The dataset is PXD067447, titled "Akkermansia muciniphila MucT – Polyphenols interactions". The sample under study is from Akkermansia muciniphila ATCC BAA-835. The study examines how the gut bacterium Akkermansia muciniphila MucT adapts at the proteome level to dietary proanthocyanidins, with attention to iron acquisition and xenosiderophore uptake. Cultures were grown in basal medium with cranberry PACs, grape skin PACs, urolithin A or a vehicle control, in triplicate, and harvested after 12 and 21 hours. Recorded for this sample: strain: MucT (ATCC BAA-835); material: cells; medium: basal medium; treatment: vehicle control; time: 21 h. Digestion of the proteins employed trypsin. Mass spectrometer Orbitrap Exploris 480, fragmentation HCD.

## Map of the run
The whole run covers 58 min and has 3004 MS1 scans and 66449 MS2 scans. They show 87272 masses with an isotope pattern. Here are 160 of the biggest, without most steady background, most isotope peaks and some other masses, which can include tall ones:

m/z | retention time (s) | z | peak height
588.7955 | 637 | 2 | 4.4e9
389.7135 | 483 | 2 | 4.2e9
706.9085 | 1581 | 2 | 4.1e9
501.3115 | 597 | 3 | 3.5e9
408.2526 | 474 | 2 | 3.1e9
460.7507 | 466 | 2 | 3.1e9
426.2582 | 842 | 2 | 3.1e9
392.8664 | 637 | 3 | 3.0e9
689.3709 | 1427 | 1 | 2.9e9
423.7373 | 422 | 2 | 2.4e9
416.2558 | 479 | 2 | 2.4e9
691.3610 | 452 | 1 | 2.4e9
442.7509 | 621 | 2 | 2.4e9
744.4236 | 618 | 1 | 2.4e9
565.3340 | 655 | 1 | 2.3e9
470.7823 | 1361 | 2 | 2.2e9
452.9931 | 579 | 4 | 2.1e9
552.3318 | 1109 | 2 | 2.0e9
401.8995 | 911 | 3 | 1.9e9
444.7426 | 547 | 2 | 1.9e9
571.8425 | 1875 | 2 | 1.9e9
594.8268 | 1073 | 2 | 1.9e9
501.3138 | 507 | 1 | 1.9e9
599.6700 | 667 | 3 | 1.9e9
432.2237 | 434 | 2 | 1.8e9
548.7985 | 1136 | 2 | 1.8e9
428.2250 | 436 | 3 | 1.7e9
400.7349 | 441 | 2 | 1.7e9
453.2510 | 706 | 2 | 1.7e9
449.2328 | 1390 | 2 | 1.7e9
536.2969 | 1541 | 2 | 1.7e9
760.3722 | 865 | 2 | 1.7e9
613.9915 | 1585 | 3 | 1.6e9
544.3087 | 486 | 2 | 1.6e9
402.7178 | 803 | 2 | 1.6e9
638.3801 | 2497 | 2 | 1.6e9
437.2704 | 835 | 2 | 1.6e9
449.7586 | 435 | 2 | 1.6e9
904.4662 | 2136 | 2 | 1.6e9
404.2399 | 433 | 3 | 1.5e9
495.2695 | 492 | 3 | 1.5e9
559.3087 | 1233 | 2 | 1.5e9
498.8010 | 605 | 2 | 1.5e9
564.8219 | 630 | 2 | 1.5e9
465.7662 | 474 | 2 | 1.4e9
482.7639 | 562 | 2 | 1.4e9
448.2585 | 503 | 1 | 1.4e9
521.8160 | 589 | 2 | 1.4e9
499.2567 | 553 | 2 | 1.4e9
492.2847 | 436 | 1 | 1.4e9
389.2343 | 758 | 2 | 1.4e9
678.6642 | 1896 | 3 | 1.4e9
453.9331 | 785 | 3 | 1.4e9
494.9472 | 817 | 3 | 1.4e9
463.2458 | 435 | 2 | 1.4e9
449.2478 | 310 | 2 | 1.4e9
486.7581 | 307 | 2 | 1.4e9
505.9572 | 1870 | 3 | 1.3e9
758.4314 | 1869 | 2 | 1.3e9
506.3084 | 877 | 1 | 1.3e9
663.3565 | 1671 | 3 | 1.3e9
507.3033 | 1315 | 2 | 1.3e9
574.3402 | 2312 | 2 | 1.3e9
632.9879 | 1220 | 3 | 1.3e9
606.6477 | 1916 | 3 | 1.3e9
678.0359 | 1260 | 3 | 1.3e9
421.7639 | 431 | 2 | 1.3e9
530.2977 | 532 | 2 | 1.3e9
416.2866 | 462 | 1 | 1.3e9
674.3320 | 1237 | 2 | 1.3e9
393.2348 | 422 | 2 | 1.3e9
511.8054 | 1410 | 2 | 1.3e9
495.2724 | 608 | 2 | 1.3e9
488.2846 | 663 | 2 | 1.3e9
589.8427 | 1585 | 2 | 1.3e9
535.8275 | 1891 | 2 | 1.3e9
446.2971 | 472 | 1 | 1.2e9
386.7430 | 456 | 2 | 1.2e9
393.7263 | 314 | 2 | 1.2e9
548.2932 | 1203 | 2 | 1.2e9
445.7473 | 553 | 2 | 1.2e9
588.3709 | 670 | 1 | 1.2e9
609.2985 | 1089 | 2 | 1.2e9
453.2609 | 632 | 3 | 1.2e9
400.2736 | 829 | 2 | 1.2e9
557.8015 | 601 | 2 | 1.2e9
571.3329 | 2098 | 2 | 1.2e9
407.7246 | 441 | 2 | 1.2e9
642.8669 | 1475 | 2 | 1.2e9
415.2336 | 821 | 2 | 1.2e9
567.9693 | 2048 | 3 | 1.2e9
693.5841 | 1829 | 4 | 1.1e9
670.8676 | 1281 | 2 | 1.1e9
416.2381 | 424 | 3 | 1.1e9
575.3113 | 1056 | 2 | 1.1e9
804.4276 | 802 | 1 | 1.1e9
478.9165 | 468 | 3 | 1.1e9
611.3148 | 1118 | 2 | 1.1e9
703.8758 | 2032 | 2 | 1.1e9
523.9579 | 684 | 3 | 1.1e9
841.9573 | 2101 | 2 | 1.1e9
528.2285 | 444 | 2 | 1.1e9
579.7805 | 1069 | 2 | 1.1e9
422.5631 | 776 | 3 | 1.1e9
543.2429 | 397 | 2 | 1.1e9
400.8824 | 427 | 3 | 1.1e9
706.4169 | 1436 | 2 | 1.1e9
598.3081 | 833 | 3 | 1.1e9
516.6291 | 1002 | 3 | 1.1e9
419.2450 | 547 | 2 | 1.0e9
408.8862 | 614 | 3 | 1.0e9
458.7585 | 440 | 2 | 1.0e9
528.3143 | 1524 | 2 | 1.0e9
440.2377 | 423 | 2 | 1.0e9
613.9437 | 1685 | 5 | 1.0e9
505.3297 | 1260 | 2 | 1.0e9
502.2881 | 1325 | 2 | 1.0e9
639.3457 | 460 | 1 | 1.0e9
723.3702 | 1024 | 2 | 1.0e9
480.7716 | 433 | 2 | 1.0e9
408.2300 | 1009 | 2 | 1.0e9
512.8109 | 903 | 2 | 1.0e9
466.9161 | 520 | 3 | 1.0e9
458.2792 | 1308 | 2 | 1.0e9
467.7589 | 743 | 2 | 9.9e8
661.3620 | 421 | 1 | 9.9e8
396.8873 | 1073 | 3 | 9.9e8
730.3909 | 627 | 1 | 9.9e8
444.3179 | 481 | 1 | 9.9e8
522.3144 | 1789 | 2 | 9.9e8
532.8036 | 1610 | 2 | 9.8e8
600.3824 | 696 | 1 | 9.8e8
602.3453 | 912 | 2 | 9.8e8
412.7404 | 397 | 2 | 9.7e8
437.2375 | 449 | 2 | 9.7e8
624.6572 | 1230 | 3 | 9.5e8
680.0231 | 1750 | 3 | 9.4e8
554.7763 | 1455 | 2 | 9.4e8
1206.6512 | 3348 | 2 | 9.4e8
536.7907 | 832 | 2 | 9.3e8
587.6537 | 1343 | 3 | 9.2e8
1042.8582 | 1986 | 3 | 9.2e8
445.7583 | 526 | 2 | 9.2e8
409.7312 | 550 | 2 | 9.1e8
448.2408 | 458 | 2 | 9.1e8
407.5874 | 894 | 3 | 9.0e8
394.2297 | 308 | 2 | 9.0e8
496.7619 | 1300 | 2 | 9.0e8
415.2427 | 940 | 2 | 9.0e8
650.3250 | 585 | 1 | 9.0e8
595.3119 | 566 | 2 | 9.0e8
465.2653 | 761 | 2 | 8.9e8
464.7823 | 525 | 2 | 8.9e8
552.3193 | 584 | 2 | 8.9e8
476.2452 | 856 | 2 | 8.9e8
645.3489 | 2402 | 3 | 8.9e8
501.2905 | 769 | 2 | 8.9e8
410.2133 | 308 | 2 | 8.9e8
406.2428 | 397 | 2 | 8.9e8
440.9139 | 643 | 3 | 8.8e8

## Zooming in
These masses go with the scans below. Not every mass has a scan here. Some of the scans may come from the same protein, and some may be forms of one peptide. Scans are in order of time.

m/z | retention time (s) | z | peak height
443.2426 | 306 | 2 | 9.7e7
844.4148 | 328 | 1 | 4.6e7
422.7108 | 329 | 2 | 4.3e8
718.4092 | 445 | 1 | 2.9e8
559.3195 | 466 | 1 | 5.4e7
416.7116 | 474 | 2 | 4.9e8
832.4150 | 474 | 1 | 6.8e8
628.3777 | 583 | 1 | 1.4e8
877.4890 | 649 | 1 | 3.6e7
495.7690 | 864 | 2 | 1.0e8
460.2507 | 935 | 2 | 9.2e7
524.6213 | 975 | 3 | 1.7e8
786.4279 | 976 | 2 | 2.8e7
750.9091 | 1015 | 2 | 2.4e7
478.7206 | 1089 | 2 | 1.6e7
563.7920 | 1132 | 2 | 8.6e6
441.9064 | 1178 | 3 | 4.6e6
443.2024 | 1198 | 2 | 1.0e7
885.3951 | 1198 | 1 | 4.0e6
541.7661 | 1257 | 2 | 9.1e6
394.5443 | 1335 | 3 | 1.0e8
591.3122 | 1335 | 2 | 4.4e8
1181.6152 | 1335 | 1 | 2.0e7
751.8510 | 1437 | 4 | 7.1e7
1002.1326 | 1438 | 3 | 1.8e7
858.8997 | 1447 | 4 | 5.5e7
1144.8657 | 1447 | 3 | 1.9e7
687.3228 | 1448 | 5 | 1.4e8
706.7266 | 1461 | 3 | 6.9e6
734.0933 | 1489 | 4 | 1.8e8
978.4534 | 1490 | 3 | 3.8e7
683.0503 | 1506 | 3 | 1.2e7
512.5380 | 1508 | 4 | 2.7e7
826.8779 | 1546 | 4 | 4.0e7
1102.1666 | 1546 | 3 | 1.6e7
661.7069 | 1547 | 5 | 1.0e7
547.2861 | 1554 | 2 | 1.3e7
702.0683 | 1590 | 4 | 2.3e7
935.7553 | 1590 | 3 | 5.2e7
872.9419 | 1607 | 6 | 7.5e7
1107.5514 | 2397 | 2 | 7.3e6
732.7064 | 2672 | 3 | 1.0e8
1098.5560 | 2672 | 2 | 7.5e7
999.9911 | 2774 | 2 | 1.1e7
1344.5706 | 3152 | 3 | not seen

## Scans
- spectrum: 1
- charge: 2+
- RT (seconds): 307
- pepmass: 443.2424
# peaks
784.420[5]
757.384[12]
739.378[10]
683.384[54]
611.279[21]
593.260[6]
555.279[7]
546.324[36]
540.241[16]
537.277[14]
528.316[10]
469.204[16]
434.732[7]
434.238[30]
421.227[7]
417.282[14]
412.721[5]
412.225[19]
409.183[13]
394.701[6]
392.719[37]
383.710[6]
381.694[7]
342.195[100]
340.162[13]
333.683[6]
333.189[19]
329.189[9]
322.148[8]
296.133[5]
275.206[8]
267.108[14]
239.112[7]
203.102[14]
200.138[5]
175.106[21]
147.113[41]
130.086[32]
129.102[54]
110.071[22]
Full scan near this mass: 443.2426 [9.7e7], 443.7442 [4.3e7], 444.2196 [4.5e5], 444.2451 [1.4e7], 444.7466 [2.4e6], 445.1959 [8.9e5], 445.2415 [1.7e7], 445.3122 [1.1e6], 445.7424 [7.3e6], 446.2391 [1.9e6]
Labelled peaks:
ion	m/z
imm. H	110.071
y1-H2O	129.102
y1-NH3	130.086
y1	147.113
a2	175.106
internal-AK	200.138
b2	203.102
internal-TH	239.112
internal-HE	267.108
y2	275.206
b3-H2O	322.148
y6-H2O^2	333.189
y6-NH3^2	333.683
b3	340.162
y6^2	342.195
y7-H2O^2	383.710
y7^2	392.719
internal-HEAA	409.183
y4	417.282
prec-H2O^2	434.238
prec-NH3^2	434.732
b4	469.204
y5-H2O	528.316
b5	540.241
y5	546.324
b6	611.279
y6	683.384
b7	739.378
Ranked matches:
1) TTHEAAKK	0.99

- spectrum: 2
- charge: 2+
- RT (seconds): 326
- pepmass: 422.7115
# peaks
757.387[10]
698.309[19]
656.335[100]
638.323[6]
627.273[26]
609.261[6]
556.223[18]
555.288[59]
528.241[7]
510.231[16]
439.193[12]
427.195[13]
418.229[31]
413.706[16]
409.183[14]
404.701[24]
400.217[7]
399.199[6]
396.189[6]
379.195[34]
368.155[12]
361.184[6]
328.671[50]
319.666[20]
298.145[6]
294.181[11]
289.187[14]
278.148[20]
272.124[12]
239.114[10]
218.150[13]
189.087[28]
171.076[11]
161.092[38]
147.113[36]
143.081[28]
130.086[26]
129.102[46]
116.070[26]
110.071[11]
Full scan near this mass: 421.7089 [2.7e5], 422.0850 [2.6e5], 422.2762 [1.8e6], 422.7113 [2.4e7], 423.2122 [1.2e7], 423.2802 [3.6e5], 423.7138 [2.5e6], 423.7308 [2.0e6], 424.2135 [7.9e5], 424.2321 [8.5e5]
Labelled peaks:
ion	m/z
imm. H	110.071
y1-H2O	129.102
y1-NH3	130.086
internal-AA	143.081
y1	147.113
a2	161.092
b2-H2O	171.076
b2	189.087
y2	218.150
internal-TH	239.114
b3-H2O	272.124
y5^2	278.148
y3	289.187
y6-H2O^2	319.666
y6^2	328.671
internal-THE	368.155
y7^2	379.195
a4	399.199
y4-H2O	400.217
b4-H2O	409.183
prec-H2O^2	413.706
y4	418.229
b4	427.195
internal-THEA	439.193
y5	555.288
b6-H2O	609.261
b6	627.273
y6-H2O	638.323
y6	656.335
b7	698.309
y7	757.387
Ranked matches:
1) STTHEAAK	0.99

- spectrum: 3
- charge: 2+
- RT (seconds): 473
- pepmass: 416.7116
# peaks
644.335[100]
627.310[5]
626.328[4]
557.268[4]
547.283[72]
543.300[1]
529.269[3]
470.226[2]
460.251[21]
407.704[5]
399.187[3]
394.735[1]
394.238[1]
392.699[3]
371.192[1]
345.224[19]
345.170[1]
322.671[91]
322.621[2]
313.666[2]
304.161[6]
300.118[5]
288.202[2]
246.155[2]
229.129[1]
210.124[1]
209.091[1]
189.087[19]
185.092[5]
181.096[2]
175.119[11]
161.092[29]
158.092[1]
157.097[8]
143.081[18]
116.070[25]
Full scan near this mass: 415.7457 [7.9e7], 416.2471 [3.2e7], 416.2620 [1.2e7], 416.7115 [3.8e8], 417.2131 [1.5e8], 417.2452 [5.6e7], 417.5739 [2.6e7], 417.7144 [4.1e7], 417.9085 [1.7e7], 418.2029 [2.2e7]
Labelled peaks:
ion	m/z
internal-PS-CO	157.097
y1-NH3	158.092
a2	161.092
y1	175.119
internal-PS	185.092
b2	189.087
y2-NH3	229.129
y2	246.155
internal-PSD	300.118
y6-H2O^2	313.666
y6^2	322.671
y3	345.224
internal-PSDV	399.187
prec-H2O^2	407.704
y4	460.251
internal-PSDVA	470.226
y5-H2O	529.269
y5	547.283
y6-H2O	626.328
y6-NH3	627.310
y6	644.335
Ranked matches:
1) STPSDVAR	0.99

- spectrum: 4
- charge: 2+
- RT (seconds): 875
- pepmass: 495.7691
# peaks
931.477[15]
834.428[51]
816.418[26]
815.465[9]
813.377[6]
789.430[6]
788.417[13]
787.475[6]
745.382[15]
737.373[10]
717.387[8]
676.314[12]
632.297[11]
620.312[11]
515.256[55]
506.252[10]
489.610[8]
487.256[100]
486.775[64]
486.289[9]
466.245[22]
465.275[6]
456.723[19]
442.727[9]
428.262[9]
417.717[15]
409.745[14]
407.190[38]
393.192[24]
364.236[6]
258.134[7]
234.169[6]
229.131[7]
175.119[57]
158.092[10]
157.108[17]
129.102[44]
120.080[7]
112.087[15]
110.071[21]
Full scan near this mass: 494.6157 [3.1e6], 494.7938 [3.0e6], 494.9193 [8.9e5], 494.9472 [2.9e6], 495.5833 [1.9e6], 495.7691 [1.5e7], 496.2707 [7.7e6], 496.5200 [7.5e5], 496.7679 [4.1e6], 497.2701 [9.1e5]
Labelled peaks:
ion	m/z
imm. R-NH3	112.087
imm. F	120.080
y1-H2O	157.108
y1-NH3	158.092
y1	175.119
y2-NH3	229.131
y7^2	417.717
prec-NH3^2	487.256
b5	632.297
a6	717.387
y6	737.373
b6	745.382
a7	788.417
b7	816.418
y7	834.428
Ranked matches:
1) RPGC(pam)FLAR	0.70
2) another sequence or form	0.30

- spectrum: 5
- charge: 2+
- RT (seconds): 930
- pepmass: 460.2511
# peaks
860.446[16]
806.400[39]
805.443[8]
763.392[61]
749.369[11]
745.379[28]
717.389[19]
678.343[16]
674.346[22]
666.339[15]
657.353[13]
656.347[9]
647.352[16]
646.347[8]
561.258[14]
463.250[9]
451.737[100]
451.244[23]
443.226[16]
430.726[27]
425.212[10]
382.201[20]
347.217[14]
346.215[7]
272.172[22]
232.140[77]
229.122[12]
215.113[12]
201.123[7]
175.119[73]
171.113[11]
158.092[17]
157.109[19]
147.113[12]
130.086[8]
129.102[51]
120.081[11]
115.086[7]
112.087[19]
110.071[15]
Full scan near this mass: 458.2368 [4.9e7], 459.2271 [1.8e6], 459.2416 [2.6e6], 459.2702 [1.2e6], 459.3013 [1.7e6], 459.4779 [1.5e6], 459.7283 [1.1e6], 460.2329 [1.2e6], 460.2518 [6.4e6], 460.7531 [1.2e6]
Labelled peaks:
ion	m/z
imm. R-NH3	112.087
imm. F	120.081
y1-H2O	157.109
y1-NH3	158.092
y1	175.119
y7^2	382.201
prec-H2O^2	451.244
prec-NH3^2	451.737
b5	561.258
a6	646.347
y6	666.339
b6	674.346
a7	717.389
b7	745.379
y7	763.392
Ranked matches:
1) RPGCFLAR	0.99

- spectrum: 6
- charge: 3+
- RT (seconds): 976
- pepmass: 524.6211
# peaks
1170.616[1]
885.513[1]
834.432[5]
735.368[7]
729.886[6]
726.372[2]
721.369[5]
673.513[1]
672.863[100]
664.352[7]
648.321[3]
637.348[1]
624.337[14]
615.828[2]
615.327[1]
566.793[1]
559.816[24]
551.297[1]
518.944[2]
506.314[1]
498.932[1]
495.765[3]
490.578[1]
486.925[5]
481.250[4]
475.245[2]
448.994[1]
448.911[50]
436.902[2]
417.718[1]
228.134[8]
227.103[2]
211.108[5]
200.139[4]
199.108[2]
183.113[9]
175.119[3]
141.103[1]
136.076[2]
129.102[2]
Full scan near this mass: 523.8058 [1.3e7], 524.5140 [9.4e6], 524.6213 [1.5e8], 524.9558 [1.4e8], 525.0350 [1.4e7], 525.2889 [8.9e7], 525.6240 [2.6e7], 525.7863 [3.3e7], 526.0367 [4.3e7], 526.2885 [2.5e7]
Labelled peaks:
ion	m/z
y1	175.119
internal-PE-CO	199.108
a2	200.139
b2-NH3	211.108
internal-PE	227.103
b2	228.134
y7^2	417.718
y11^3	448.911
y12^3	486.925
y8^2	495.765
y4	506.314
prec-NH3^3	518.944
y9-NH3^2	551.297
y9^2	559.816
y10-H2O^2	615.327
y10-NH3^2	615.828
y10^2	624.337
y11-NH3^2	664.352
y11^2	672.863
y12-NH3^2	721.369
y12^2	729.886
y7	834.432
Ranked matches:
1) LNPEKRPGC(pam)FLAR	0.70
2) another sequence or form	0.30

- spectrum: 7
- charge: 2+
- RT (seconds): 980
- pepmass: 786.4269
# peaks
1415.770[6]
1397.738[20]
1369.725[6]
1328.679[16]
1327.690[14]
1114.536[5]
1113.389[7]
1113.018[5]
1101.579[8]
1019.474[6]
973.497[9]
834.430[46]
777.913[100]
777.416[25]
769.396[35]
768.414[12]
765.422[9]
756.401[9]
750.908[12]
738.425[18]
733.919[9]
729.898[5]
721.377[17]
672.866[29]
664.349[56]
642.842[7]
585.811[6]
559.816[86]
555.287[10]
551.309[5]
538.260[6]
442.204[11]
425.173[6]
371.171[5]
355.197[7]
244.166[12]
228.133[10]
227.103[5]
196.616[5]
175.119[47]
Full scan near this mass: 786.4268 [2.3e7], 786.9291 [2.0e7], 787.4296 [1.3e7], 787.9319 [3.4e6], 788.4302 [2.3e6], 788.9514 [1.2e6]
Labelled peaks:
ion	m/z
y1	175.119
internal-PE	227.103
b2	228.133
internal-PEK	355.197
y9-NH3^2	551.309
y9^2	559.816
y11-NH3^2	664.349
y11^2	672.866
y12-NH3^2	721.377
b6	738.425
prec-H2O^2	777.416
prec-NH3^2	777.913
y7	834.430
y8-NH3	973.497
y11-NH3	1327.690
b12	1397.738
Ranked matches:
1) LNPEKRPGC(pam)FLAR	0.35
2) another sequence or form	0.65

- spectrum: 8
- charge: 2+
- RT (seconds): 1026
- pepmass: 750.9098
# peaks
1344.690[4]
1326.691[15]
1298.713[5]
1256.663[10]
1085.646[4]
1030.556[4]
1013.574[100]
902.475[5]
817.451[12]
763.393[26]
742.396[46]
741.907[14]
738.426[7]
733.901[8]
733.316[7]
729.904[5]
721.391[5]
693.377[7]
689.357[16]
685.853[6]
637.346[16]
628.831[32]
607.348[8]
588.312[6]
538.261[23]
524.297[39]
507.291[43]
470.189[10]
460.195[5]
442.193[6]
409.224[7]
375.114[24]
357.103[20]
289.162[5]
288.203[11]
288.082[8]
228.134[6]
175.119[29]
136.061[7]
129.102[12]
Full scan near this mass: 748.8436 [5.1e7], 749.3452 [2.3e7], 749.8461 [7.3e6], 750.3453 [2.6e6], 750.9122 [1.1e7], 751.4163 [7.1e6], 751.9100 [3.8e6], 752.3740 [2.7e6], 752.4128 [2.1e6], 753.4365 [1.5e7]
Against scan 5, the neutral mass is about 581.32 Da heavier. Recurring here: scan 5's y1 and y7. Moved by the same mass: that scan's b7 to 1326.691 (b12 here).
Labelled peaks:
ion	m/z
y1	175.119
b2	228.134
y9^2	524.297
y11-NH3^2	628.831
y11^2	637.346
y12-NH3^2	685.853
b6	738.426
prec-H2O^2	741.907
prec-NH3^2	742.396
y7	763.393
y9-NH3	1030.556
y11-NH3	1256.663
b12	1326.691
Ranked matches:
1) LNPEKRPGCFLAR	0.90

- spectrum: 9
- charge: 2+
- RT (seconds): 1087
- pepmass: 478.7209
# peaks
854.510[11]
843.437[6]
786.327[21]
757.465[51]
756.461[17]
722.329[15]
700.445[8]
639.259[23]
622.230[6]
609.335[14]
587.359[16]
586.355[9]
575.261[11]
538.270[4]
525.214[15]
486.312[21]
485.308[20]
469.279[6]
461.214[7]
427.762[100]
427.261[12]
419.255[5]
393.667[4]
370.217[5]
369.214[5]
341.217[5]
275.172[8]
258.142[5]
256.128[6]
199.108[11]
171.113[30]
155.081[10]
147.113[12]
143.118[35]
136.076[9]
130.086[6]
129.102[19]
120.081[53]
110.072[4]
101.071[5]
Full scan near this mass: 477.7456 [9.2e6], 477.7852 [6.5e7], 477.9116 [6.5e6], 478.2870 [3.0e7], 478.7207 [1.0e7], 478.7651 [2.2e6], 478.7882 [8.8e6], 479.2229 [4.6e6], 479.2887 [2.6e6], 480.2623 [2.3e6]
Labelled peaks:
ion	m/z
imm. F	120.081
y1-H2O	129.102
y1-NH3	130.086
a2	143.118
y1	147.113
b2	171.113
y6^2	393.667
y4-CH4SO	461.214
y4	525.214
y5-CH4SO	575.261
y5-NH3	622.230
y5	639.259
y6-CH4SO	722.329
y6	786.327
Ranked matches:
1) GLFNGC(pam)M(ox)K	0.75
2) another sequence or form	0.25

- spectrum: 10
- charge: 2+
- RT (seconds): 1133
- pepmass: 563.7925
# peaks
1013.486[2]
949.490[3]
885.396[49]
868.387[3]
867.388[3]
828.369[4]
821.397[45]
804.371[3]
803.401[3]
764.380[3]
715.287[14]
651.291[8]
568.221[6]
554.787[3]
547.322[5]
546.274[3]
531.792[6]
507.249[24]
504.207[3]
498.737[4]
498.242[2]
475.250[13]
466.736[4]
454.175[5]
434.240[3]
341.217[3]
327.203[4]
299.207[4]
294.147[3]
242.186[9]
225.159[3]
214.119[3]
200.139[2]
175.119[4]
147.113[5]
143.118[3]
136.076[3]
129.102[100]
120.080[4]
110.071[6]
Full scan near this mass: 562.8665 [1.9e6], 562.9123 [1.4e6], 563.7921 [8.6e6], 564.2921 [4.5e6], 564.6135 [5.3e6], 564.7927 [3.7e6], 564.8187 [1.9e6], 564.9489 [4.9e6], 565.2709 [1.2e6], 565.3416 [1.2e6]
Labelled peaks:
ion	m/z
imm. F	120.080
y1-H2O	129.102
y1	147.113
b2-NH3	225.159
b2	242.186
y2	294.147
b3	299.207
y4	454.175
y9-CH4SO^2	475.250
y9-NH3^2	498.737
y9^2	507.249
prec-CH4SO^2	531.792
prec-H2O^2	554.787
y5	568.221
y6-CH4SO	651.291
y6	715.287
y8-CH4SO	821.397
y7	828.369
y8	885.396
y9-CH4SO	949.490
y9	1013.486
Ranked matches:
1) LKGLFNGCM(ox)K	0.99

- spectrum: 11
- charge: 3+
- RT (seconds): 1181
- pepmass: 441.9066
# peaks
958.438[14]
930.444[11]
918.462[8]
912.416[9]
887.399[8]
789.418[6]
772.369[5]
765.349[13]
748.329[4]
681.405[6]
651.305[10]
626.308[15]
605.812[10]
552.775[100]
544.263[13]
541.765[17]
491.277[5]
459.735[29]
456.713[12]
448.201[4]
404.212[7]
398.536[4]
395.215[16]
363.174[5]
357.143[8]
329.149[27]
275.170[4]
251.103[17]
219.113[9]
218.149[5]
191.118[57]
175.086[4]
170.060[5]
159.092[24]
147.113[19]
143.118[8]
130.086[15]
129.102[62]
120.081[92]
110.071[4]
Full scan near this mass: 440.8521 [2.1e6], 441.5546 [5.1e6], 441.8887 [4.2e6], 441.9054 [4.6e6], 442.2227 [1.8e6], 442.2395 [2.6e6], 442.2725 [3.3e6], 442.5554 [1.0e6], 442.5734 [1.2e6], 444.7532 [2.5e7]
Relative to scan 10, the neutral mass is about 197.13 Da heavier. Shifted by that mass, divided by the ion's charge: that scan's y2 to 491.277 (y4 here), y4 to 651.305 (y6 here), y5 to 765.349 (y7 here), y6 to 912.416 (y8 here), y9^2 to 605.812 (y11^2 here).
Labelled peaks:
ion	m/z
imm. F	120.081
y11^3	404.212
y8-NH3^2	448.201
y8^2	456.713
y4	491.277
y10^2	541.765
y11^2	605.812
y6	651.305
y7-NH3	748.329
y7	765.349
y8	912.416
Ranked matches:
1) LKGLFNGCMKGR	0.99

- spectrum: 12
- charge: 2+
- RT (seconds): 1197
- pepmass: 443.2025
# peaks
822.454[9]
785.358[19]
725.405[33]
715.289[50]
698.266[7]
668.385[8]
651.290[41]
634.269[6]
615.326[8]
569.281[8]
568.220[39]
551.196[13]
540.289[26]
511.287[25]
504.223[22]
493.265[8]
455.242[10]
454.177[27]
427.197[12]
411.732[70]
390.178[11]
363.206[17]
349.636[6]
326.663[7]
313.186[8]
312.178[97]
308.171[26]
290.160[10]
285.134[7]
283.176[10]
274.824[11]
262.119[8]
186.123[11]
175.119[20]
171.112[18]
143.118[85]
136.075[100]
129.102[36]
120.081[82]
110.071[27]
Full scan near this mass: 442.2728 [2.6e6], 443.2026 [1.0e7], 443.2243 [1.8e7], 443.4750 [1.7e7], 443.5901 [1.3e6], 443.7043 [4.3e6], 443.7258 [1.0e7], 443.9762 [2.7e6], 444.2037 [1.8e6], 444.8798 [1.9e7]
Compared with scan 10, this peptide measures about 241.18 Da lighter. The peaks in common include that scan's y4, y5 and y6.
Labelled peaks:
ion	m/z
imm. F	120.081
y1-H2O	129.102
a2	143.118
b2	171.112
y6-NH3^2	349.636
y4-CH4SO	390.178
y4	454.177
y5-CH4SO	504.223
y5-NH3	551.196
y5	568.220
y6-CH4SO	651.290
y6-NH3	698.266
y6	715.289
Ranked matches:
1) GLFNGCM(ox)K	0.90
Looks chimeric with: GLHFNTDYPGKLDHR, charge 4, m/z 443.22; its peaks: y1 175.119, b3 308.171, y2 312.178, b4 455.242, y4 540.289, b5 569.281, y5 668.385, y6 725.405, b7 785.358, y7 822.454

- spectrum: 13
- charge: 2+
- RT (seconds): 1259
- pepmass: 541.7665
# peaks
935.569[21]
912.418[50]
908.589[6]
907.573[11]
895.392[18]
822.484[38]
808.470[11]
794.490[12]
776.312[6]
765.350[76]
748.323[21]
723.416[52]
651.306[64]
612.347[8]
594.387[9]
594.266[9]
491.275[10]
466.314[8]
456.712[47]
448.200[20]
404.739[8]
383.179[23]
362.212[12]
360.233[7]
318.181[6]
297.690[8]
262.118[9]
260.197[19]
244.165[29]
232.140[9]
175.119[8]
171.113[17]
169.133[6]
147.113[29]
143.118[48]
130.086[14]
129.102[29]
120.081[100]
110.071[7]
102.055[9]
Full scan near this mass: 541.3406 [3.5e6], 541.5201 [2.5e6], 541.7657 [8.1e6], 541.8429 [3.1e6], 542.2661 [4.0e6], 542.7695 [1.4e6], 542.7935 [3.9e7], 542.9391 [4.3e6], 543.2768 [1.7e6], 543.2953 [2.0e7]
Relative to scan 11, this peptide measures about 241.18 Da lighter. The peaks in common include scan 11's y4, y6, y7, y8 and y8^2.
Labelled peaks:
ion	m/z
imm. F	120.081
a2	143.118
b2	171.113
y1	175.119
y2	232.140
internal-FN	262.118
b3	318.181
y3	360.233
y7^2	383.179
y8-NH3^2	448.200
y8^2	456.712
y4	491.275
y6	651.306
y7-NH3	748.323
y7	765.350
y8-NH3	895.392
y8	912.418
Ranked matches:
1) GLFNGCMKGR	0.99
Looks chimeric with: RLPVQEVLK, charge 2, m/z 541.34; its peaks: y1 147.113, y2 260.197, b4 466.314, b6 723.416, b7 822.484, b8 935.569

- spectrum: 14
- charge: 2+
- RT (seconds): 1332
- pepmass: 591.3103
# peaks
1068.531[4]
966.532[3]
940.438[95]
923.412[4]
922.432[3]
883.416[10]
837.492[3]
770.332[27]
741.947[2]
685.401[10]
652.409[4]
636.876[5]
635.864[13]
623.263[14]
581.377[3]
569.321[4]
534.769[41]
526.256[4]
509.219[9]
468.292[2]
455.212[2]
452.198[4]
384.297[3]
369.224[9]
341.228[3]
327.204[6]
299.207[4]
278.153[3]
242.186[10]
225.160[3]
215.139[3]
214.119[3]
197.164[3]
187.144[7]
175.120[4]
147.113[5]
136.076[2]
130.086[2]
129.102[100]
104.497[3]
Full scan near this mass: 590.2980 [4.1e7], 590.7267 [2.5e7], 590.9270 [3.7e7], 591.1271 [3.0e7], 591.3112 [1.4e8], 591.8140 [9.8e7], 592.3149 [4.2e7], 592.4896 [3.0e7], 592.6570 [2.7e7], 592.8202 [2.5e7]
Relative to scan 10, the neutral mass is about 55.04 Da heavier. The peaks in common include that scan's b2, b3 and y1. Shifted by that mass: that scan's y4 to 509.219, y5 to 623.263, y6 to 770.332, y7 to 883.416, y8 to 940.438.
Labelled peaks:
ion	m/z
y1-H2O	129.102
y1-NH3	130.086
y1	147.113
b2-NH3	225.160
b2	242.186
y2	278.153
b3	299.207
y3	452.198
y4	509.219
y9-NH3^2	526.256
y9^2	534.769
y5	623.263
y6	770.332
y7	883.416
y8-NH3	923.412
y8	940.438
y9	1068.531
Ranked matches:
1) LKGLFNGC(pam)MK	0.90

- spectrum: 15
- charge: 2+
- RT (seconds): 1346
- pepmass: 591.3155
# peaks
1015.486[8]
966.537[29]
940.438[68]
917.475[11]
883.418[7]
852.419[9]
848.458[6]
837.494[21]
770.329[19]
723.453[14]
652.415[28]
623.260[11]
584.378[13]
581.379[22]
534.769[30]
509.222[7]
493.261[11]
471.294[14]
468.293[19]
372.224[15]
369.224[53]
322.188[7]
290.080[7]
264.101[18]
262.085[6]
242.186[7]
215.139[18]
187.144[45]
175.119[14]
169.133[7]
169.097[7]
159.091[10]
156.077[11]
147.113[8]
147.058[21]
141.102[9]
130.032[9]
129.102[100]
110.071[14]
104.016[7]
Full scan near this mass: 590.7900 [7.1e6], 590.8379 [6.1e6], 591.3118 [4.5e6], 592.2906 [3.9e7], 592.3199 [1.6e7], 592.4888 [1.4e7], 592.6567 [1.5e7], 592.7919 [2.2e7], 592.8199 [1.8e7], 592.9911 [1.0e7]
The same precursor as scan 14 and at about the same time. Shared peaks include that scan's b2, y1, y4, y5, y6, y7, y8 and y9^2.
Labelled peaks:
ion	m/z
y1-H2O	129.102
y1	147.113
b2	242.186
y4	509.222
y9^2	534.769
y5	623.260
y6	770.329
y7	883.418
y8	940.438
Ranked matches:
1) LKGLFNGC(pam)MK	0.70
2) another sequence or form	0.30

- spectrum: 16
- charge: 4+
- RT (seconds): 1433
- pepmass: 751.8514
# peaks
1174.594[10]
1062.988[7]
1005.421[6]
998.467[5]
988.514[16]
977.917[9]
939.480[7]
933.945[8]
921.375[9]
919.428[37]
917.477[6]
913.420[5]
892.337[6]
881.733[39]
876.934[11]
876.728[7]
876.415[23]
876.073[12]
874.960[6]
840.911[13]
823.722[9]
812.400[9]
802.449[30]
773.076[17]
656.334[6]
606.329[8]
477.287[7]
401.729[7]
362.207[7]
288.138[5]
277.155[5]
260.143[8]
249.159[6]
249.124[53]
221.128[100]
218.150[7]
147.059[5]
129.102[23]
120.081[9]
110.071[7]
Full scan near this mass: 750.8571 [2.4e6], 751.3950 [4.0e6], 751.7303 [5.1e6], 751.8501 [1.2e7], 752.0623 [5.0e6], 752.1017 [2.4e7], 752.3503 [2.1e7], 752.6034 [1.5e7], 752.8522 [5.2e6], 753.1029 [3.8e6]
Labelled peaks:
ion	m/z
imm. H	110.071
imm. F	120.081
y1-H2O	129.102
y2	218.150
a2	221.128
b2	249.124
internal-MK	260.143
internal-IC(pam)	288.138
b3	362.207
y7^2	401.729
y4	477.287
y5	606.329
y11^2	656.334
y7	802.449
y14^2	812.400
y22^3	823.722
y15^2	840.911
y23^3	881.733
y8	917.477
y24^3	919.428
y17^2	933.945
y9	988.514
y18^2	998.467
y19^2	1062.988
y10	1174.594
Ranked matches:
1) TFIC(pam)SEKEEDAGPTNHWADPVEMKAK	0.80
2) another sequence or form	0.20

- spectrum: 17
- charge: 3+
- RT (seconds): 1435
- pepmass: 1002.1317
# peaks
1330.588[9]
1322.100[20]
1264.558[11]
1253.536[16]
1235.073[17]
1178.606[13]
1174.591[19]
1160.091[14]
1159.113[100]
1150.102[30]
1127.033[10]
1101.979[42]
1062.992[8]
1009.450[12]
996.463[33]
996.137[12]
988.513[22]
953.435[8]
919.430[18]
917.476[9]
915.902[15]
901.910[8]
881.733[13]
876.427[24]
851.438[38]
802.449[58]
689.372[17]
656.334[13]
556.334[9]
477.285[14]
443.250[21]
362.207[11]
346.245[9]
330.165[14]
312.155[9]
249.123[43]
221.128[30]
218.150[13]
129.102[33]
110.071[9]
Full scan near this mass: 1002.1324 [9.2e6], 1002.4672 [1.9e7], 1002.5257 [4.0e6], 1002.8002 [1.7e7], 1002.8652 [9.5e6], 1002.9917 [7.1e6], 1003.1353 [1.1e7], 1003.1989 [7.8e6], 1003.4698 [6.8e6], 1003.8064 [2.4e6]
Labelled peaks:
ion	m/z
imm. H	110.071
y1-H2O	129.102
y2	218.150
a2	221.128
b2	249.123
internal-DPV	312.155
y3	346.245
b3	362.207
y4	477.285
y11^2	656.334
y7	802.449
y16^2	876.427
y23^3	881.733
b16^2	915.902
y8	917.476
y24^3	919.430
y9	988.513
prec-H2O^3	996.137
prec-NH3^3	996.463
y19^2	1062.992
b19^2	1101.979
y20^2	1127.033
y10	1174.591
y22^2	1235.073
b10	1253.536
b22^2	1264.558
y23^2	1322.100
Ranked matches:
1) TFIC(pam)SEKEEDAGPTNHWADPVEMKAK	0.90

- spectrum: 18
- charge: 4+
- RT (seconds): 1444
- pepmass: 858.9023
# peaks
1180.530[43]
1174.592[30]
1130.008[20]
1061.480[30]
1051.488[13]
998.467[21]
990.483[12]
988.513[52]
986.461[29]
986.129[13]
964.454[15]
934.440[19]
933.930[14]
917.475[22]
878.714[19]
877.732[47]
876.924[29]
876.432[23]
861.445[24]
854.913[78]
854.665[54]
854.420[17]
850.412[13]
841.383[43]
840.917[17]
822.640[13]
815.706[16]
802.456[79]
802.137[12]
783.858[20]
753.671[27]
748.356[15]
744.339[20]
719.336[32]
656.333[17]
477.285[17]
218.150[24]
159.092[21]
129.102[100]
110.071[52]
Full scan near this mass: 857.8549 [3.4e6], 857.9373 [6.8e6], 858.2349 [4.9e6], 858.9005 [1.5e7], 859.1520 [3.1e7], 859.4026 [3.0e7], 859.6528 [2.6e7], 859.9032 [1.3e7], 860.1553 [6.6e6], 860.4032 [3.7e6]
Compared with scan 17, this peptide measures about 428.21 Da heavier. Shared peaks include scan 17's y2, y4, y7, y8, y9, y10, y11^2 and y16^2. Shifted by that mass, divided by the ion's charge: that scan's b16^2 to 1130.008 (b20^2 here).
Labelled peaks:
ion	m/z
imm. H	110.071
y1-H2O	129.102
imm. W	159.092
y2	218.150
y4	477.285
y11^2	656.333
b12^2	719.336
b6	748.356
b20^3	753.671
b13^2	783.858
y7	802.456
b21^3	815.706
y15^2	840.917
b7	861.445
y16^2	876.432
y8	917.475
b8	964.454
y9	988.513
y18^2	998.467
b9	1051.488
b19^2	1061.480
b20^2	1130.008
y10	1174.592
b10	1180.530
Ranked matches:
1) VEDRTFICSEKEEDAGPTNHWADPVEMKAK	0.99

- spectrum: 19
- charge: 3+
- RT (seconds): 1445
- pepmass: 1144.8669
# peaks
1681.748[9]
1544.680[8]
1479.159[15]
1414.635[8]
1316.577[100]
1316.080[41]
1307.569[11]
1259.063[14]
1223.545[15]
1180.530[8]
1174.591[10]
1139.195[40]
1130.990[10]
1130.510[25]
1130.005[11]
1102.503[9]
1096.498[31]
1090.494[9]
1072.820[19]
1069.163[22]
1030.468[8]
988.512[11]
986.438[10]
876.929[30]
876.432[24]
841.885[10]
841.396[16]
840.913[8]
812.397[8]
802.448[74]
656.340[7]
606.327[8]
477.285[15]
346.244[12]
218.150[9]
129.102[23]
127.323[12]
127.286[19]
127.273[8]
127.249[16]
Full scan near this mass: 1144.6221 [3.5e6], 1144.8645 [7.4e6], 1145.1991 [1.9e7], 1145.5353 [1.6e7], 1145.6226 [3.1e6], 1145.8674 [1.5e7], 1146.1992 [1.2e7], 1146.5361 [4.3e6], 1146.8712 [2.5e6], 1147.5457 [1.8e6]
The same neutral mass as scan 18, at another charge and at about the same time. Recurring here: scan 18's b20^2, y2, y4, y7, y9, y10, y15^2 and y16^2.
Labelled peaks:
ion	m/z
y1-H2O	129.102
y2	218.150
y3	346.244
y4	477.285
y5	606.327
internal-PVEMKA	656.340
y7	802.448
y14^2	812.397
y15^2	840.913
y16^2	876.432
y16^2 iso1	876.929
y9	988.512
b20^2	1130.005
b20^2 iso1	1130.510
prec-NH3^3	1139.195
y10	1174.591
b10	1180.530
b23-NH3^2	1307.569
b23^2	1316.080
b23^2 iso1	1316.577
b14	1681.748
Ranked matches:
1) VEDRTFICSEKEEDAGPTNHWADPVEMKAK	0.90

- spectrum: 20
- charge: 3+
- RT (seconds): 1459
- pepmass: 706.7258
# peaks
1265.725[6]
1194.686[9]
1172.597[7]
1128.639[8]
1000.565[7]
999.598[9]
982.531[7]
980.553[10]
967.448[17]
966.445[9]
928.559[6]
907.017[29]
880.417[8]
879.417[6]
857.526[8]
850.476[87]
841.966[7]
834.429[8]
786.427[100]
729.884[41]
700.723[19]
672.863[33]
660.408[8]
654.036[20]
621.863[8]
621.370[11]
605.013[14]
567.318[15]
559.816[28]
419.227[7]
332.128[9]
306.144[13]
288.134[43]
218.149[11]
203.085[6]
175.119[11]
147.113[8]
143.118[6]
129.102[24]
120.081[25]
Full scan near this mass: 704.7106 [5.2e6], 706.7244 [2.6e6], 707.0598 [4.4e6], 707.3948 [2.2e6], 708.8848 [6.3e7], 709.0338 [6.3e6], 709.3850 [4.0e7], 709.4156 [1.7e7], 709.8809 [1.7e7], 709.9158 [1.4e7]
Labelled peaks:
ion	m/z
imm. F	120.081
y1	175.119
b3-H2O	288.134
b3	306.144
b4	419.227
y9^2	559.816
y15^3	605.013
y16^3	654.036
b6	660.408
y11^2	672.863
prec-H2O^3	700.723
y12^2	729.884
y13^2	786.427
y7	834.429
y14-NH3^2	841.966
y14^2	850.476
y15^2	907.017
y16^2	980.553
b9-H2O	982.531
b10	1128.639
Ranked matches:
1) GTFIKLNPEKRPGC(pam)FLAR	0.65
2) another sequence or form	0.35

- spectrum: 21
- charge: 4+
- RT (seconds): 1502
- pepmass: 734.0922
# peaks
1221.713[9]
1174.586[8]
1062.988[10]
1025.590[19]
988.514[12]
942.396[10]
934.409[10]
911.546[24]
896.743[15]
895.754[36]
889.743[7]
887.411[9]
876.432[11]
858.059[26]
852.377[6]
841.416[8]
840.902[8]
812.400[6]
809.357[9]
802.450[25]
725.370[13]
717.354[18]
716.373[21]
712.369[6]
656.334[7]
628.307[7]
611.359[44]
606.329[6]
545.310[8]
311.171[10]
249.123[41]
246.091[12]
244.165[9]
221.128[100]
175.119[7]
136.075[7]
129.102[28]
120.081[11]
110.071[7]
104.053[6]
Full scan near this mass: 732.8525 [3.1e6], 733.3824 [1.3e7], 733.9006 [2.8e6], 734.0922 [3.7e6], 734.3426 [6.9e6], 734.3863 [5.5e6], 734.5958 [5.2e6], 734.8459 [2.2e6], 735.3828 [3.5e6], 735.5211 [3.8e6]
Relative to scan 17, this peptide measures about 71.03 Da lighter. Shared peaks include that scan's b2, y7, y9, y10, y11^2, y16^2 and y19^2. Shifted by that mass, divided by the ion's charge: scan 17's y23^3 to 858.059, y24^3 to 895.754.
Labelled peaks:
ion	m/z
imm. M	104.053
imm. H	110.071
imm. F	120.081
y1-H2O	129.102
a2	221.128
b2	249.123
y5	606.329
y11^2	656.334
y7	802.450
y14^2	812.400
y15^2	840.902
y23^3	858.059
y16^2	876.432
y24^3	895.754
y9	988.514
y19^2	1062.988
y10	1174.586
Ranked matches:
1) TFICSEKEEDAGPTNHWADPVEMKAK	0.90

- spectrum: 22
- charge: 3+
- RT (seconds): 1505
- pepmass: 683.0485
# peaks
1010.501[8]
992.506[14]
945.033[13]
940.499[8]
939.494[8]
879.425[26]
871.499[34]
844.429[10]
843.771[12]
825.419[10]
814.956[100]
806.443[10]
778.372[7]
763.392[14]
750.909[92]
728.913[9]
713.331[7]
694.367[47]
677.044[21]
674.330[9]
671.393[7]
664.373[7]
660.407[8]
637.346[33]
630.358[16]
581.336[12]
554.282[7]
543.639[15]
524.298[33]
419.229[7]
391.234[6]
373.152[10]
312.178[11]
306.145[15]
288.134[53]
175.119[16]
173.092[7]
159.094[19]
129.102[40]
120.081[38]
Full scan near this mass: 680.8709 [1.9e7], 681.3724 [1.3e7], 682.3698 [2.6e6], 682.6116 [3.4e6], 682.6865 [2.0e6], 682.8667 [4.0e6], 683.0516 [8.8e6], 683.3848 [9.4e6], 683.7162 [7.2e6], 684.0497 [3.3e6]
Against scan 8, the neutral mass is about 546.32 Da heavier. The peaks in common include scan 8's y1, y7, y9^2 and y11^2.
Labelled peaks:
ion	m/z
imm. F	120.081
y1	175.119
b3-H2O	288.134
b3	306.145
a4	391.234
b4	419.229
y9^2	524.298
y15^3	581.336
y16^3	630.358
y11^2	637.346
b6	660.407
prec-H2O^3	677.044
y12^2	694.367
y13^2	750.909
y7	763.392
y14-NH3^2	806.443
y14^2	814.956
b8	871.499
y16^2	945.033
Ranked matches:
1) GTFIKLNPEKRPGCFLAR	0.99

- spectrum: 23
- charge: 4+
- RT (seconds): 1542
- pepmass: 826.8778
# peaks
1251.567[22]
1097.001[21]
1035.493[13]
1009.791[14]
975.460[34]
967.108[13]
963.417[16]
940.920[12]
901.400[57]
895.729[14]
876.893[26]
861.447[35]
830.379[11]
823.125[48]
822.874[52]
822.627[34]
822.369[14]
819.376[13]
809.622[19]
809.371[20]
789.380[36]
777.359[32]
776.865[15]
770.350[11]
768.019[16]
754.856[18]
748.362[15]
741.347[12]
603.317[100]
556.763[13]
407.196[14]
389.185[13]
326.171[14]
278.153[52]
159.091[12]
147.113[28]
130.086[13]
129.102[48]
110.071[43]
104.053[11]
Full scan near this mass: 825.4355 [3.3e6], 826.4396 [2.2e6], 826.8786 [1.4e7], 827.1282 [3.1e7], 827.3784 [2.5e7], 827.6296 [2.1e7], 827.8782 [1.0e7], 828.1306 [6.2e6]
Against scan 18, this peptide measures about 128.10 Da lighter. Shared peaks include scan 18's b6 and b7. Moved by the same mass, divided by the ion's charge: scan 18's y8 to 789.380 (y7 here), y15^2 to 776.865 (y14^2 here).
Labelled peaks:
ion	m/z
imm. M	104.053
imm. H	110.071
y1-H2O	129.102
y1-NH3	130.086
y1	147.113
imm. W	159.091
y2	278.153
internal-PVE	326.171
y3-H2O	389.185
y3	407.196
y9^2	556.763
y5	603.317
y13^2	741.347
b6	748.362
b12^2	754.856
y14^2	776.865
y7	789.380
b13^2	819.376
prec-H2O^4	822.369
prec-NH3^4	822.627
prec-NH3^4 iso1	822.874
prec-NH3^4 iso2	823.125
b7	861.447
b14^2	876.893
b23^3	901.400
b16^2	940.920
y17^2	963.417
y8	975.460
b26^3	1009.791
b8	1035.493
b19^2	1097.001
b10	1251.567
Ranked matches:
1) VEDRTFIC(pam)SEKEEDAGPTNHWADPVEMK	0.90

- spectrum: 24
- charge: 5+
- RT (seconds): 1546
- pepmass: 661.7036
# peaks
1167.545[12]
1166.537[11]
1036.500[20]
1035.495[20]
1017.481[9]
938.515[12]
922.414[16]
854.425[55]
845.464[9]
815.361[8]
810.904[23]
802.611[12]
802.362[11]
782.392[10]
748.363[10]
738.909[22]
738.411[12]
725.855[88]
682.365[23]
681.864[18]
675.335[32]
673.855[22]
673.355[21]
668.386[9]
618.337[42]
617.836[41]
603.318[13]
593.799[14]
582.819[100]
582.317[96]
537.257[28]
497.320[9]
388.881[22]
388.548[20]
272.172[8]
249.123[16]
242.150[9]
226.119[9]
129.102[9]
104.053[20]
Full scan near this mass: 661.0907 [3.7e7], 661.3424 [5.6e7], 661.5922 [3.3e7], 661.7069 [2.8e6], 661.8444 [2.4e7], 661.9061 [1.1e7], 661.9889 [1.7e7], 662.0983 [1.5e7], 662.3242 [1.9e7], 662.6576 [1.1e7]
Labelled peaks:
ion	m/z
imm. M	104.053
y1-H2O	129.102
y5	603.318
b6	748.363
y21^3	815.361
b8-H2O	1017.481
b8	1035.495
b8 iso1	1036.500
Ranked matches:
1) VEDRTFIC(pam)SEKEEDAGPTNHWADPVEMK	0.40
2) another sequence or form	0.60

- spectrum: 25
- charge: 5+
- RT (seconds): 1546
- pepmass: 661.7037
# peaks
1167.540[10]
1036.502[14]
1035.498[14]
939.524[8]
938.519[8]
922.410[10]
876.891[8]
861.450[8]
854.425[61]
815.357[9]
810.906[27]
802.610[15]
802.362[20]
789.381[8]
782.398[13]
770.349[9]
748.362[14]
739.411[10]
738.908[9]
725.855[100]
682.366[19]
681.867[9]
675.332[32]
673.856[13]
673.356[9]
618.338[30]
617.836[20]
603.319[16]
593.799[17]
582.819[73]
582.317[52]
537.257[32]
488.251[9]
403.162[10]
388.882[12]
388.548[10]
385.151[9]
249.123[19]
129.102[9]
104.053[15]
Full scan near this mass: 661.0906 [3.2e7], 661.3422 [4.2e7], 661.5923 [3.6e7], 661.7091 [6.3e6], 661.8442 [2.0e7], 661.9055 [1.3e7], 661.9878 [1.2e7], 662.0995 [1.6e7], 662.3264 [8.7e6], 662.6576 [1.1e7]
Labelled peaks:
ion	m/z
imm. M	104.053
y1-H2O	129.102
y4-H2O	488.251
y5	603.319
b6	748.362
y7	789.381
y21^3	815.357
b7	861.450
b14^2	876.891
b8	1035.498
b8 iso1	1036.502
Ranked matches:
1) VEDRTFIC(pam)SEKEEDAGPTNHWADPVEMK	0.40
2) another sequence or form	0.60

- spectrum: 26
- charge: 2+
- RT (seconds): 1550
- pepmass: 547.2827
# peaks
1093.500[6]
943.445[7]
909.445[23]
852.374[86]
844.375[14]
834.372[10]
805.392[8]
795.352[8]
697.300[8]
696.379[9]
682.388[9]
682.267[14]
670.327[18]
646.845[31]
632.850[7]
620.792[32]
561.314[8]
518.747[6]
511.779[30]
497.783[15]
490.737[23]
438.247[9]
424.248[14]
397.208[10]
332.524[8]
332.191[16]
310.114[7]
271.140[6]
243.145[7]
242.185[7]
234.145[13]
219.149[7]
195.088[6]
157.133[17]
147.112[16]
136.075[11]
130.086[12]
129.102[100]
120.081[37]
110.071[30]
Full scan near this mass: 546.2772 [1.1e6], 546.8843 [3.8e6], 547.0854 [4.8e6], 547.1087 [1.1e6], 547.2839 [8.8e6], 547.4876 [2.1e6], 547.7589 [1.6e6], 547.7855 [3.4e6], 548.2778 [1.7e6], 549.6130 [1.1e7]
Relative to scan 10, this peptide measures about 33.02 Da lighter. The peaks in common include that scan's b2 and y1. Shifted by that mass, divided by the ion's charge: scan 10's y6 to 682.267, y7 to 795.352, y8 to 852.374, y9^2 to 490.737.
Labelled peaks:
ion	m/z
imm. F	120.081
y1-H2O	129.102
y1-NH3	130.086
y1	147.112
b2	242.185
y9^2	490.737
y6	682.267
y7	795.352
y8	852.374
Ranked matches:
1) LKGLFN(-nh3)GCMK	0.70
2) another sequence or form	0.30

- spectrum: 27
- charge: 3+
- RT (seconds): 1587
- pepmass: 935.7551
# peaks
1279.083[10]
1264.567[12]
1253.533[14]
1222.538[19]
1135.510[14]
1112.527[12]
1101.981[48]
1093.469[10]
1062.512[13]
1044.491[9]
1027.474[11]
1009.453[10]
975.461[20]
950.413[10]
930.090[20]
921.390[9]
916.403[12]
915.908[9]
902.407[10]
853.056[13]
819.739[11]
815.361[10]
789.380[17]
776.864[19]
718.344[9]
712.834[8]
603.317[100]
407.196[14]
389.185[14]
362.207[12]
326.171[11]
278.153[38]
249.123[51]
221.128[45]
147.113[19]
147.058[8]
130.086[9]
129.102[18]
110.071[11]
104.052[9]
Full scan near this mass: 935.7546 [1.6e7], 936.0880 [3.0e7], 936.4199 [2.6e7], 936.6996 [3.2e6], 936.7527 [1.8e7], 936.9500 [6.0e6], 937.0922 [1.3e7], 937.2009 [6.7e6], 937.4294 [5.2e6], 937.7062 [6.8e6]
Relative to scan 17, this peptide measures about 199.13 Da lighter. The peaks in common include that scan's b2, b3, b10, b16^2, b19^2 and b22^2. Shifted by that mass: scan 17's y3 to 147.113 (y1 here), y4 to 278.153 (y2 here), y7 to 603.317 (y5 here), y8 to 718.344 (y6 here), y9 to 789.380 (y7 here).
Labelled peaks:
ion	m/z
imm. M	104.052
imm. H	110.071
y1-H2O	129.102
y1-NH3	130.086
y1	147.113
a2	221.128
b2	249.123
y2	278.153
internal-PVE	326.171
b3	362.207
y3-H2O	389.185
y3	407.196
y5	603.317
y12^2	712.834
y6	718.344
y14^2	776.864
y7	789.380
b16^2	915.908
b16^2 iso1	916.403
y8	975.461
y18^2	1027.474
b19-NH3^2	1093.469
b19^2	1101.981
y9	1112.527
y20^2	1135.510
y21^2	1222.538
b10	1253.533
b22^2	1264.567
Ranked matches:
1) TFIC(pam)SEKEEDAGPTNHWADPVEMK	0.90

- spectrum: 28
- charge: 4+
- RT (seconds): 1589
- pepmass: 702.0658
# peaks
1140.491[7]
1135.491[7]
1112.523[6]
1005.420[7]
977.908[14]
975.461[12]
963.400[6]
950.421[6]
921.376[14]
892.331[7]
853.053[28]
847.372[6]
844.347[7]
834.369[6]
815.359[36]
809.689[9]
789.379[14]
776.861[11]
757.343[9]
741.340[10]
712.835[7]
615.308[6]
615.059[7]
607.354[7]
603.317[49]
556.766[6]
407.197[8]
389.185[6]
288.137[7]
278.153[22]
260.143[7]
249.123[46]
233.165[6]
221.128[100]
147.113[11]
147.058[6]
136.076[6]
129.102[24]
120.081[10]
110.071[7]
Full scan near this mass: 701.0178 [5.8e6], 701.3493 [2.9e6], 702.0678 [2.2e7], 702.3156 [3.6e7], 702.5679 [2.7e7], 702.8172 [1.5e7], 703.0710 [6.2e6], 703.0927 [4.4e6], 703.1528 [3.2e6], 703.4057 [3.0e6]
The same neutral mass as scan 27, in a different charge state and at about the same time. Shared peaks include scan 27's y3, y5, y7, y8, y9, y12^2, y14^2 and y20^2.
Labelled peaks:
ion	m/z
imm. H	110.071
imm. F	120.081
y1-H2O	129.102
y1	147.113
a2	221.128
b2	249.123
y2-H2O	260.143
y2	278.153
internal-IC(pam)	288.137
y3-H2O	389.185
y3	407.197
y9^2	556.766
y5	603.317
y12^2	712.835
y13^2	741.340
y20^3	757.343
y14^2	776.861
y7	789.379
y21^3	815.359
y15^2	834.369
b15^2	847.372
y22^3	853.053
y8	975.461
y9	1112.523
y20^2	1135.491
Ranked matches:
1) TFIC(pam)SEKEEDAGPTNHWADPVEMK	0.80
2) another sequence or form	0.20

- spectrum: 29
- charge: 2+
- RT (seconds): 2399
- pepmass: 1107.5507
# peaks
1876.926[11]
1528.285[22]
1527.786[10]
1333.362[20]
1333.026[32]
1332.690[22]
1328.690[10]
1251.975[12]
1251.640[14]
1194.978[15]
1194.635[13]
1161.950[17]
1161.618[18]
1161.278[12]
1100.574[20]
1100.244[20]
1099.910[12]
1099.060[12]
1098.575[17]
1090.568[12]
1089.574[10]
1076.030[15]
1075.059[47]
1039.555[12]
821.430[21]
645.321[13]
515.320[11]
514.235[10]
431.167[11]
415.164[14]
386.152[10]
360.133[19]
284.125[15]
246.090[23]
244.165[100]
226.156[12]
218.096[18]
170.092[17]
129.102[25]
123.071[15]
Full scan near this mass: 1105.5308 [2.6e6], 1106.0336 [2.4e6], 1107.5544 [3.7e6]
Labelled peaks:
ion	m/z
y1-H2O	129.102
y5	515.320
b7	821.430
Ranked matches:
1) GRTMYVIPFCM(ox)GPLDSPLAK at M+2	0.60
2) another sequence or form	0.40

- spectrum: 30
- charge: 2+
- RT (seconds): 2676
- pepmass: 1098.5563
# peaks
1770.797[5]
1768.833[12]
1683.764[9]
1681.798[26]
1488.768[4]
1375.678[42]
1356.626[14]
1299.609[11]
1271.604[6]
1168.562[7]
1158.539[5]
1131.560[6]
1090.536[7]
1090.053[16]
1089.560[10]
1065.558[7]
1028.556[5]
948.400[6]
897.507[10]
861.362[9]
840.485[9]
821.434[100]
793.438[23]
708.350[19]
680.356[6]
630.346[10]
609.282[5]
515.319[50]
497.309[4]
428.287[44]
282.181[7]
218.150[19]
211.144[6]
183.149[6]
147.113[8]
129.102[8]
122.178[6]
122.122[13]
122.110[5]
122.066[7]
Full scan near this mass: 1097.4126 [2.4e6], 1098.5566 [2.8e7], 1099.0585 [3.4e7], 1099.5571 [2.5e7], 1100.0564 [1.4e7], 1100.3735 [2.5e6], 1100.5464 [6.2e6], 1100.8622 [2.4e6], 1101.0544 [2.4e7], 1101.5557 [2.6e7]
Labelled peaks:
ion	m/z
y1-H2O	129.102
y1	147.113
internal-IP-CO	183.149
internal-IP	211.144
y2	218.150
internal-PLA	282.181
y4	428.287
y5-H2O	497.309
y5	515.319
b5	609.282
y6	630.346
a6	680.356
b6	708.350
a7	793.438
b7	821.434
y8	840.485
y9	897.507
y10	1028.556
b9	1065.558
prec-H2O^2	1089.560
prec-NH3^2	1090.053
y11	1131.560
b10	1168.562
a11	1271.604
b11	1299.609
b12	1356.626
y13	1375.678
y14	1488.768
b15	1681.798
b16	1768.833
Ranked matches:
1) GRTMYVIPFCMGPLDSPLAK	0.99

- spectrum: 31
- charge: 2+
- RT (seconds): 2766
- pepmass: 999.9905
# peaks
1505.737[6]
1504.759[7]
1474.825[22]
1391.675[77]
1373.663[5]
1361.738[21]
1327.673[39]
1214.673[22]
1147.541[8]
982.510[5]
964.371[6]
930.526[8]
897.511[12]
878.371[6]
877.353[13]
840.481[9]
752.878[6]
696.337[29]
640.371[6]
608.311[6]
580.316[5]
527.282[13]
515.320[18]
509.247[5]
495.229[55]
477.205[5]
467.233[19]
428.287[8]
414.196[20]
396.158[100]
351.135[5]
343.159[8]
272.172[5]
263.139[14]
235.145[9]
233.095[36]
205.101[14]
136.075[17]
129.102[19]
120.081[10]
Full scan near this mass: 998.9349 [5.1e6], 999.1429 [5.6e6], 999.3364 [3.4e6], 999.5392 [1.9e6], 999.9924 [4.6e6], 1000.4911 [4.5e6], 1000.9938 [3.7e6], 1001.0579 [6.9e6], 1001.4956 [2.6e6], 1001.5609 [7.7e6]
Against scan 30, the neutral mass is about 197.13 Da lighter. The peaks in common include scan 30's y4, y5, y8 and y9.
Labelled peaks:
ion	m/z
imm. F	120.081
y1-H2O	129.102
imm. Y	136.075
a2	205.101
b2	233.095
internal-YV-CO	235.145
internal-YV	263.139
b3	396.158
y4	428.287
a4	467.233
b4	495.229
y5	515.320
a5	580.316
b5	608.311
y13^2	696.337
y14^2	752.878
y8	840.481
y9	897.511
y11	1147.541
y13-CH4SO	1327.673
y13-H2O	1373.663
y13	1391.675
y14	1504.759
Ranked matches:
1) TMYVIPFCM(ox)GPLDSPLAK	0.99

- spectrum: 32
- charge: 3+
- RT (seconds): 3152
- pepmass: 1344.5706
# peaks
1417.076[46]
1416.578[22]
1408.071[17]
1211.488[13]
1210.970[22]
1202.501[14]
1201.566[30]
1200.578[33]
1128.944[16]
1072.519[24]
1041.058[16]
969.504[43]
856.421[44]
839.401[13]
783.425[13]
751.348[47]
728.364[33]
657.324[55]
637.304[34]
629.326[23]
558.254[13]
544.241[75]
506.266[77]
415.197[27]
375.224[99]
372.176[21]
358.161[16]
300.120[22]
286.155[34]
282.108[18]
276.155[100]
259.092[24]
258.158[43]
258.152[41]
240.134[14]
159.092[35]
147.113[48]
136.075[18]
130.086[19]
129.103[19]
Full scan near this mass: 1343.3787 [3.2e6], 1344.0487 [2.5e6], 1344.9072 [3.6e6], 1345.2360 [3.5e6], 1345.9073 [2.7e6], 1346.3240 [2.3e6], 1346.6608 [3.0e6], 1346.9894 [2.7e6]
Labelled peaks:
ion	m/z
y1-H2O	129.103
y1-NH3	130.086
imm. Y	136.075
y1	147.113
imm. W	159.092
a2	258.158
internal-EE	259.092
y2	276.155
internal-PDS-H2O	282.108
b2	286.155
internal-PDS	300.120
internal-VEE	358.161
internal-EEI	372.176
y3	375.224
b3	415.197
y4	506.266
b4	544.241
a5	629.326
y5	637.304
b5	657.324
b6	728.364
y6	751.348
b7-NH3	839.401
b7	856.421
b8	969.504
b9	1072.519
y19^2	1128.944
b10	1200.578
y24^2	1416.578
y24^2 iso1	1417.076
Ranked matches:
1) WVEEIAQLCQPDSIYW(ox)CNGS(-h2o)QEENDELCNMMVEK	0.35
2) another sequence or form	0.65

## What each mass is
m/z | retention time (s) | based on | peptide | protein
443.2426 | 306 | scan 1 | TTHEAAKK | pckG
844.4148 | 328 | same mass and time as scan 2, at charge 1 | STTHEAAK | pckG
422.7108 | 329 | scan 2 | STTHEAAK | pckG
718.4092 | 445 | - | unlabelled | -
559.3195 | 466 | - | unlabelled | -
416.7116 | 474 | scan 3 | STPSDVAR | pckG
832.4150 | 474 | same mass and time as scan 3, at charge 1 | STPSDVAR | pckG
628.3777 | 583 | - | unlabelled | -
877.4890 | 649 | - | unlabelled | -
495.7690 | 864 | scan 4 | RPGC(pam)FLAR (uncertain) | pckG, if the peptide is right
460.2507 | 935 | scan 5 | RPGCFLAR | pckG
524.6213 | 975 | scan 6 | LNPEKRPGC(pam)FLAR (uncertain) | pckG, if the peptide is right
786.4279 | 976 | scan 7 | LNPEKRPGC(pam)FLAR (only a guess) | pckG, if the peptide is right
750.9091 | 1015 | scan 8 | LNPEKRPGCFLAR | pckG
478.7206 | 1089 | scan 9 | GLFNGC(pam)M(ox)K (uncertain) | pckG, if the peptide is right
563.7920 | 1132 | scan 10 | LKGLFNGCM(ox)K | pckG
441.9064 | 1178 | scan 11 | LKGLFNGCMKGR | pckG
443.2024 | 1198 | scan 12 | GLFNGCM(ox)K | pckG
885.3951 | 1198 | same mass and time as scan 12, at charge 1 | GLFNGCM(ox)K | pckG
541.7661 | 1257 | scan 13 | GLFNGCMKGR | pckG
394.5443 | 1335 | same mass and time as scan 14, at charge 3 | LKGLFNGC(pam)MK | pckG
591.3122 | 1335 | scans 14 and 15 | LKGLFNGC(pam)MK | pckG
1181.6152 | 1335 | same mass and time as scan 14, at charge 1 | LKGLFNGC(pam)MK | pckG
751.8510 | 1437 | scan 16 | TFIC(pam)SEKEEDAGPTNHWADPVEMKAK (uncertain) | pckG, if the peptide is right
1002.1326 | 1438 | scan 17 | TFIC(pam)SEKEEDAGPTNHWADPVEMKAK | pckG
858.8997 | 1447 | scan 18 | VEDRTFICSEKEEDAGPTNHWADPVEMKAK | pckG
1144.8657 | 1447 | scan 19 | VEDRTFICSEKEEDAGPTNHWADPVEMKAK | pckG
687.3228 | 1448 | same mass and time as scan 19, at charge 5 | VEDRTFICSEKEEDAGPTNHWADPVEMKAK | pckG
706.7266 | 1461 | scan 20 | GTFIKLNPEKRPGC(pam)FLAR (uncertain) | pckG, if the peptide is right
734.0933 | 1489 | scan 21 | TFICSEKEEDAGPTNHWADPVEMKAK | pckG
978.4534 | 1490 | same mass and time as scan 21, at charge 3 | TFICSEKEEDAGPTNHWADPVEMKAK | pckG
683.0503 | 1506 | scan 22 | GTFIKLNPEKRPGCFLAR | pckG
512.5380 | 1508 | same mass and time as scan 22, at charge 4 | GTFIKLNPEKRPGCFLAR | pckG
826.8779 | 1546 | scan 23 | VEDRTFIC(pam)SEKEEDAGPTNHWADPVEMK | pckG
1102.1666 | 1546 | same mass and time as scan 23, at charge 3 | VEDRTFIC(pam)SEKEEDAGPTNHWADPVEMK | pckG
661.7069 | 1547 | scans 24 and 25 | VEDRTFIC(pam)SEKEEDAGPTNHWADPVEMK (only a guess) | pckG, if the peptide is right
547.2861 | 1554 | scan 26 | LKGLFN(-nh3)GCMK (uncertain) | pckG, if the peptide is right
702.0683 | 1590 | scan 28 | TFIC(pam)SEKEEDAGPTNHWADPVEMK (uncertain) | pckG, if the peptide is right
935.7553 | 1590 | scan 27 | TFIC(pam)SEKEEDAGPTNHWADPVEMK | pckG
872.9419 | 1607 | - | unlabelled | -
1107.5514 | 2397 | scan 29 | GRTMYVIPFCM(ox)GPLDSPLAK at M+2 (uncertain) | pckG, if the peptide is right
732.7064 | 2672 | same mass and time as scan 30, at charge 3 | GRTMYVIPFCMGPLDSPLAK | pckG
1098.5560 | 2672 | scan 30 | GRTMYVIPFCMGPLDSPLAK | pckG
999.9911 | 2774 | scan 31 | TMYVIPFCM(ox)GPLDSPLAK | pckG
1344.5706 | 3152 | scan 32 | WVEEIAQLCQPDSIYW(ox)CNGS(-h2o)QEENDELCNMMVEK (only a guess) | pckG, if the peptide is right

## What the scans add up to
- Scans 1, 2, 3, 5, 8, 10, 11, 12, 13, 14, 17, 18, 19, 21, 22, 23, 27, 30 and 31: 16 peptides of Phosphoenolpyruvate carboxykinase [GTP] (pckG, B2URF0). These scans cover residues 2-10 and 45-130 of its 608 residues. Scans 4, 6, 7, 9, 15, 16, 20, 24, 25, 26, 28, 29 and 32 may belong here too.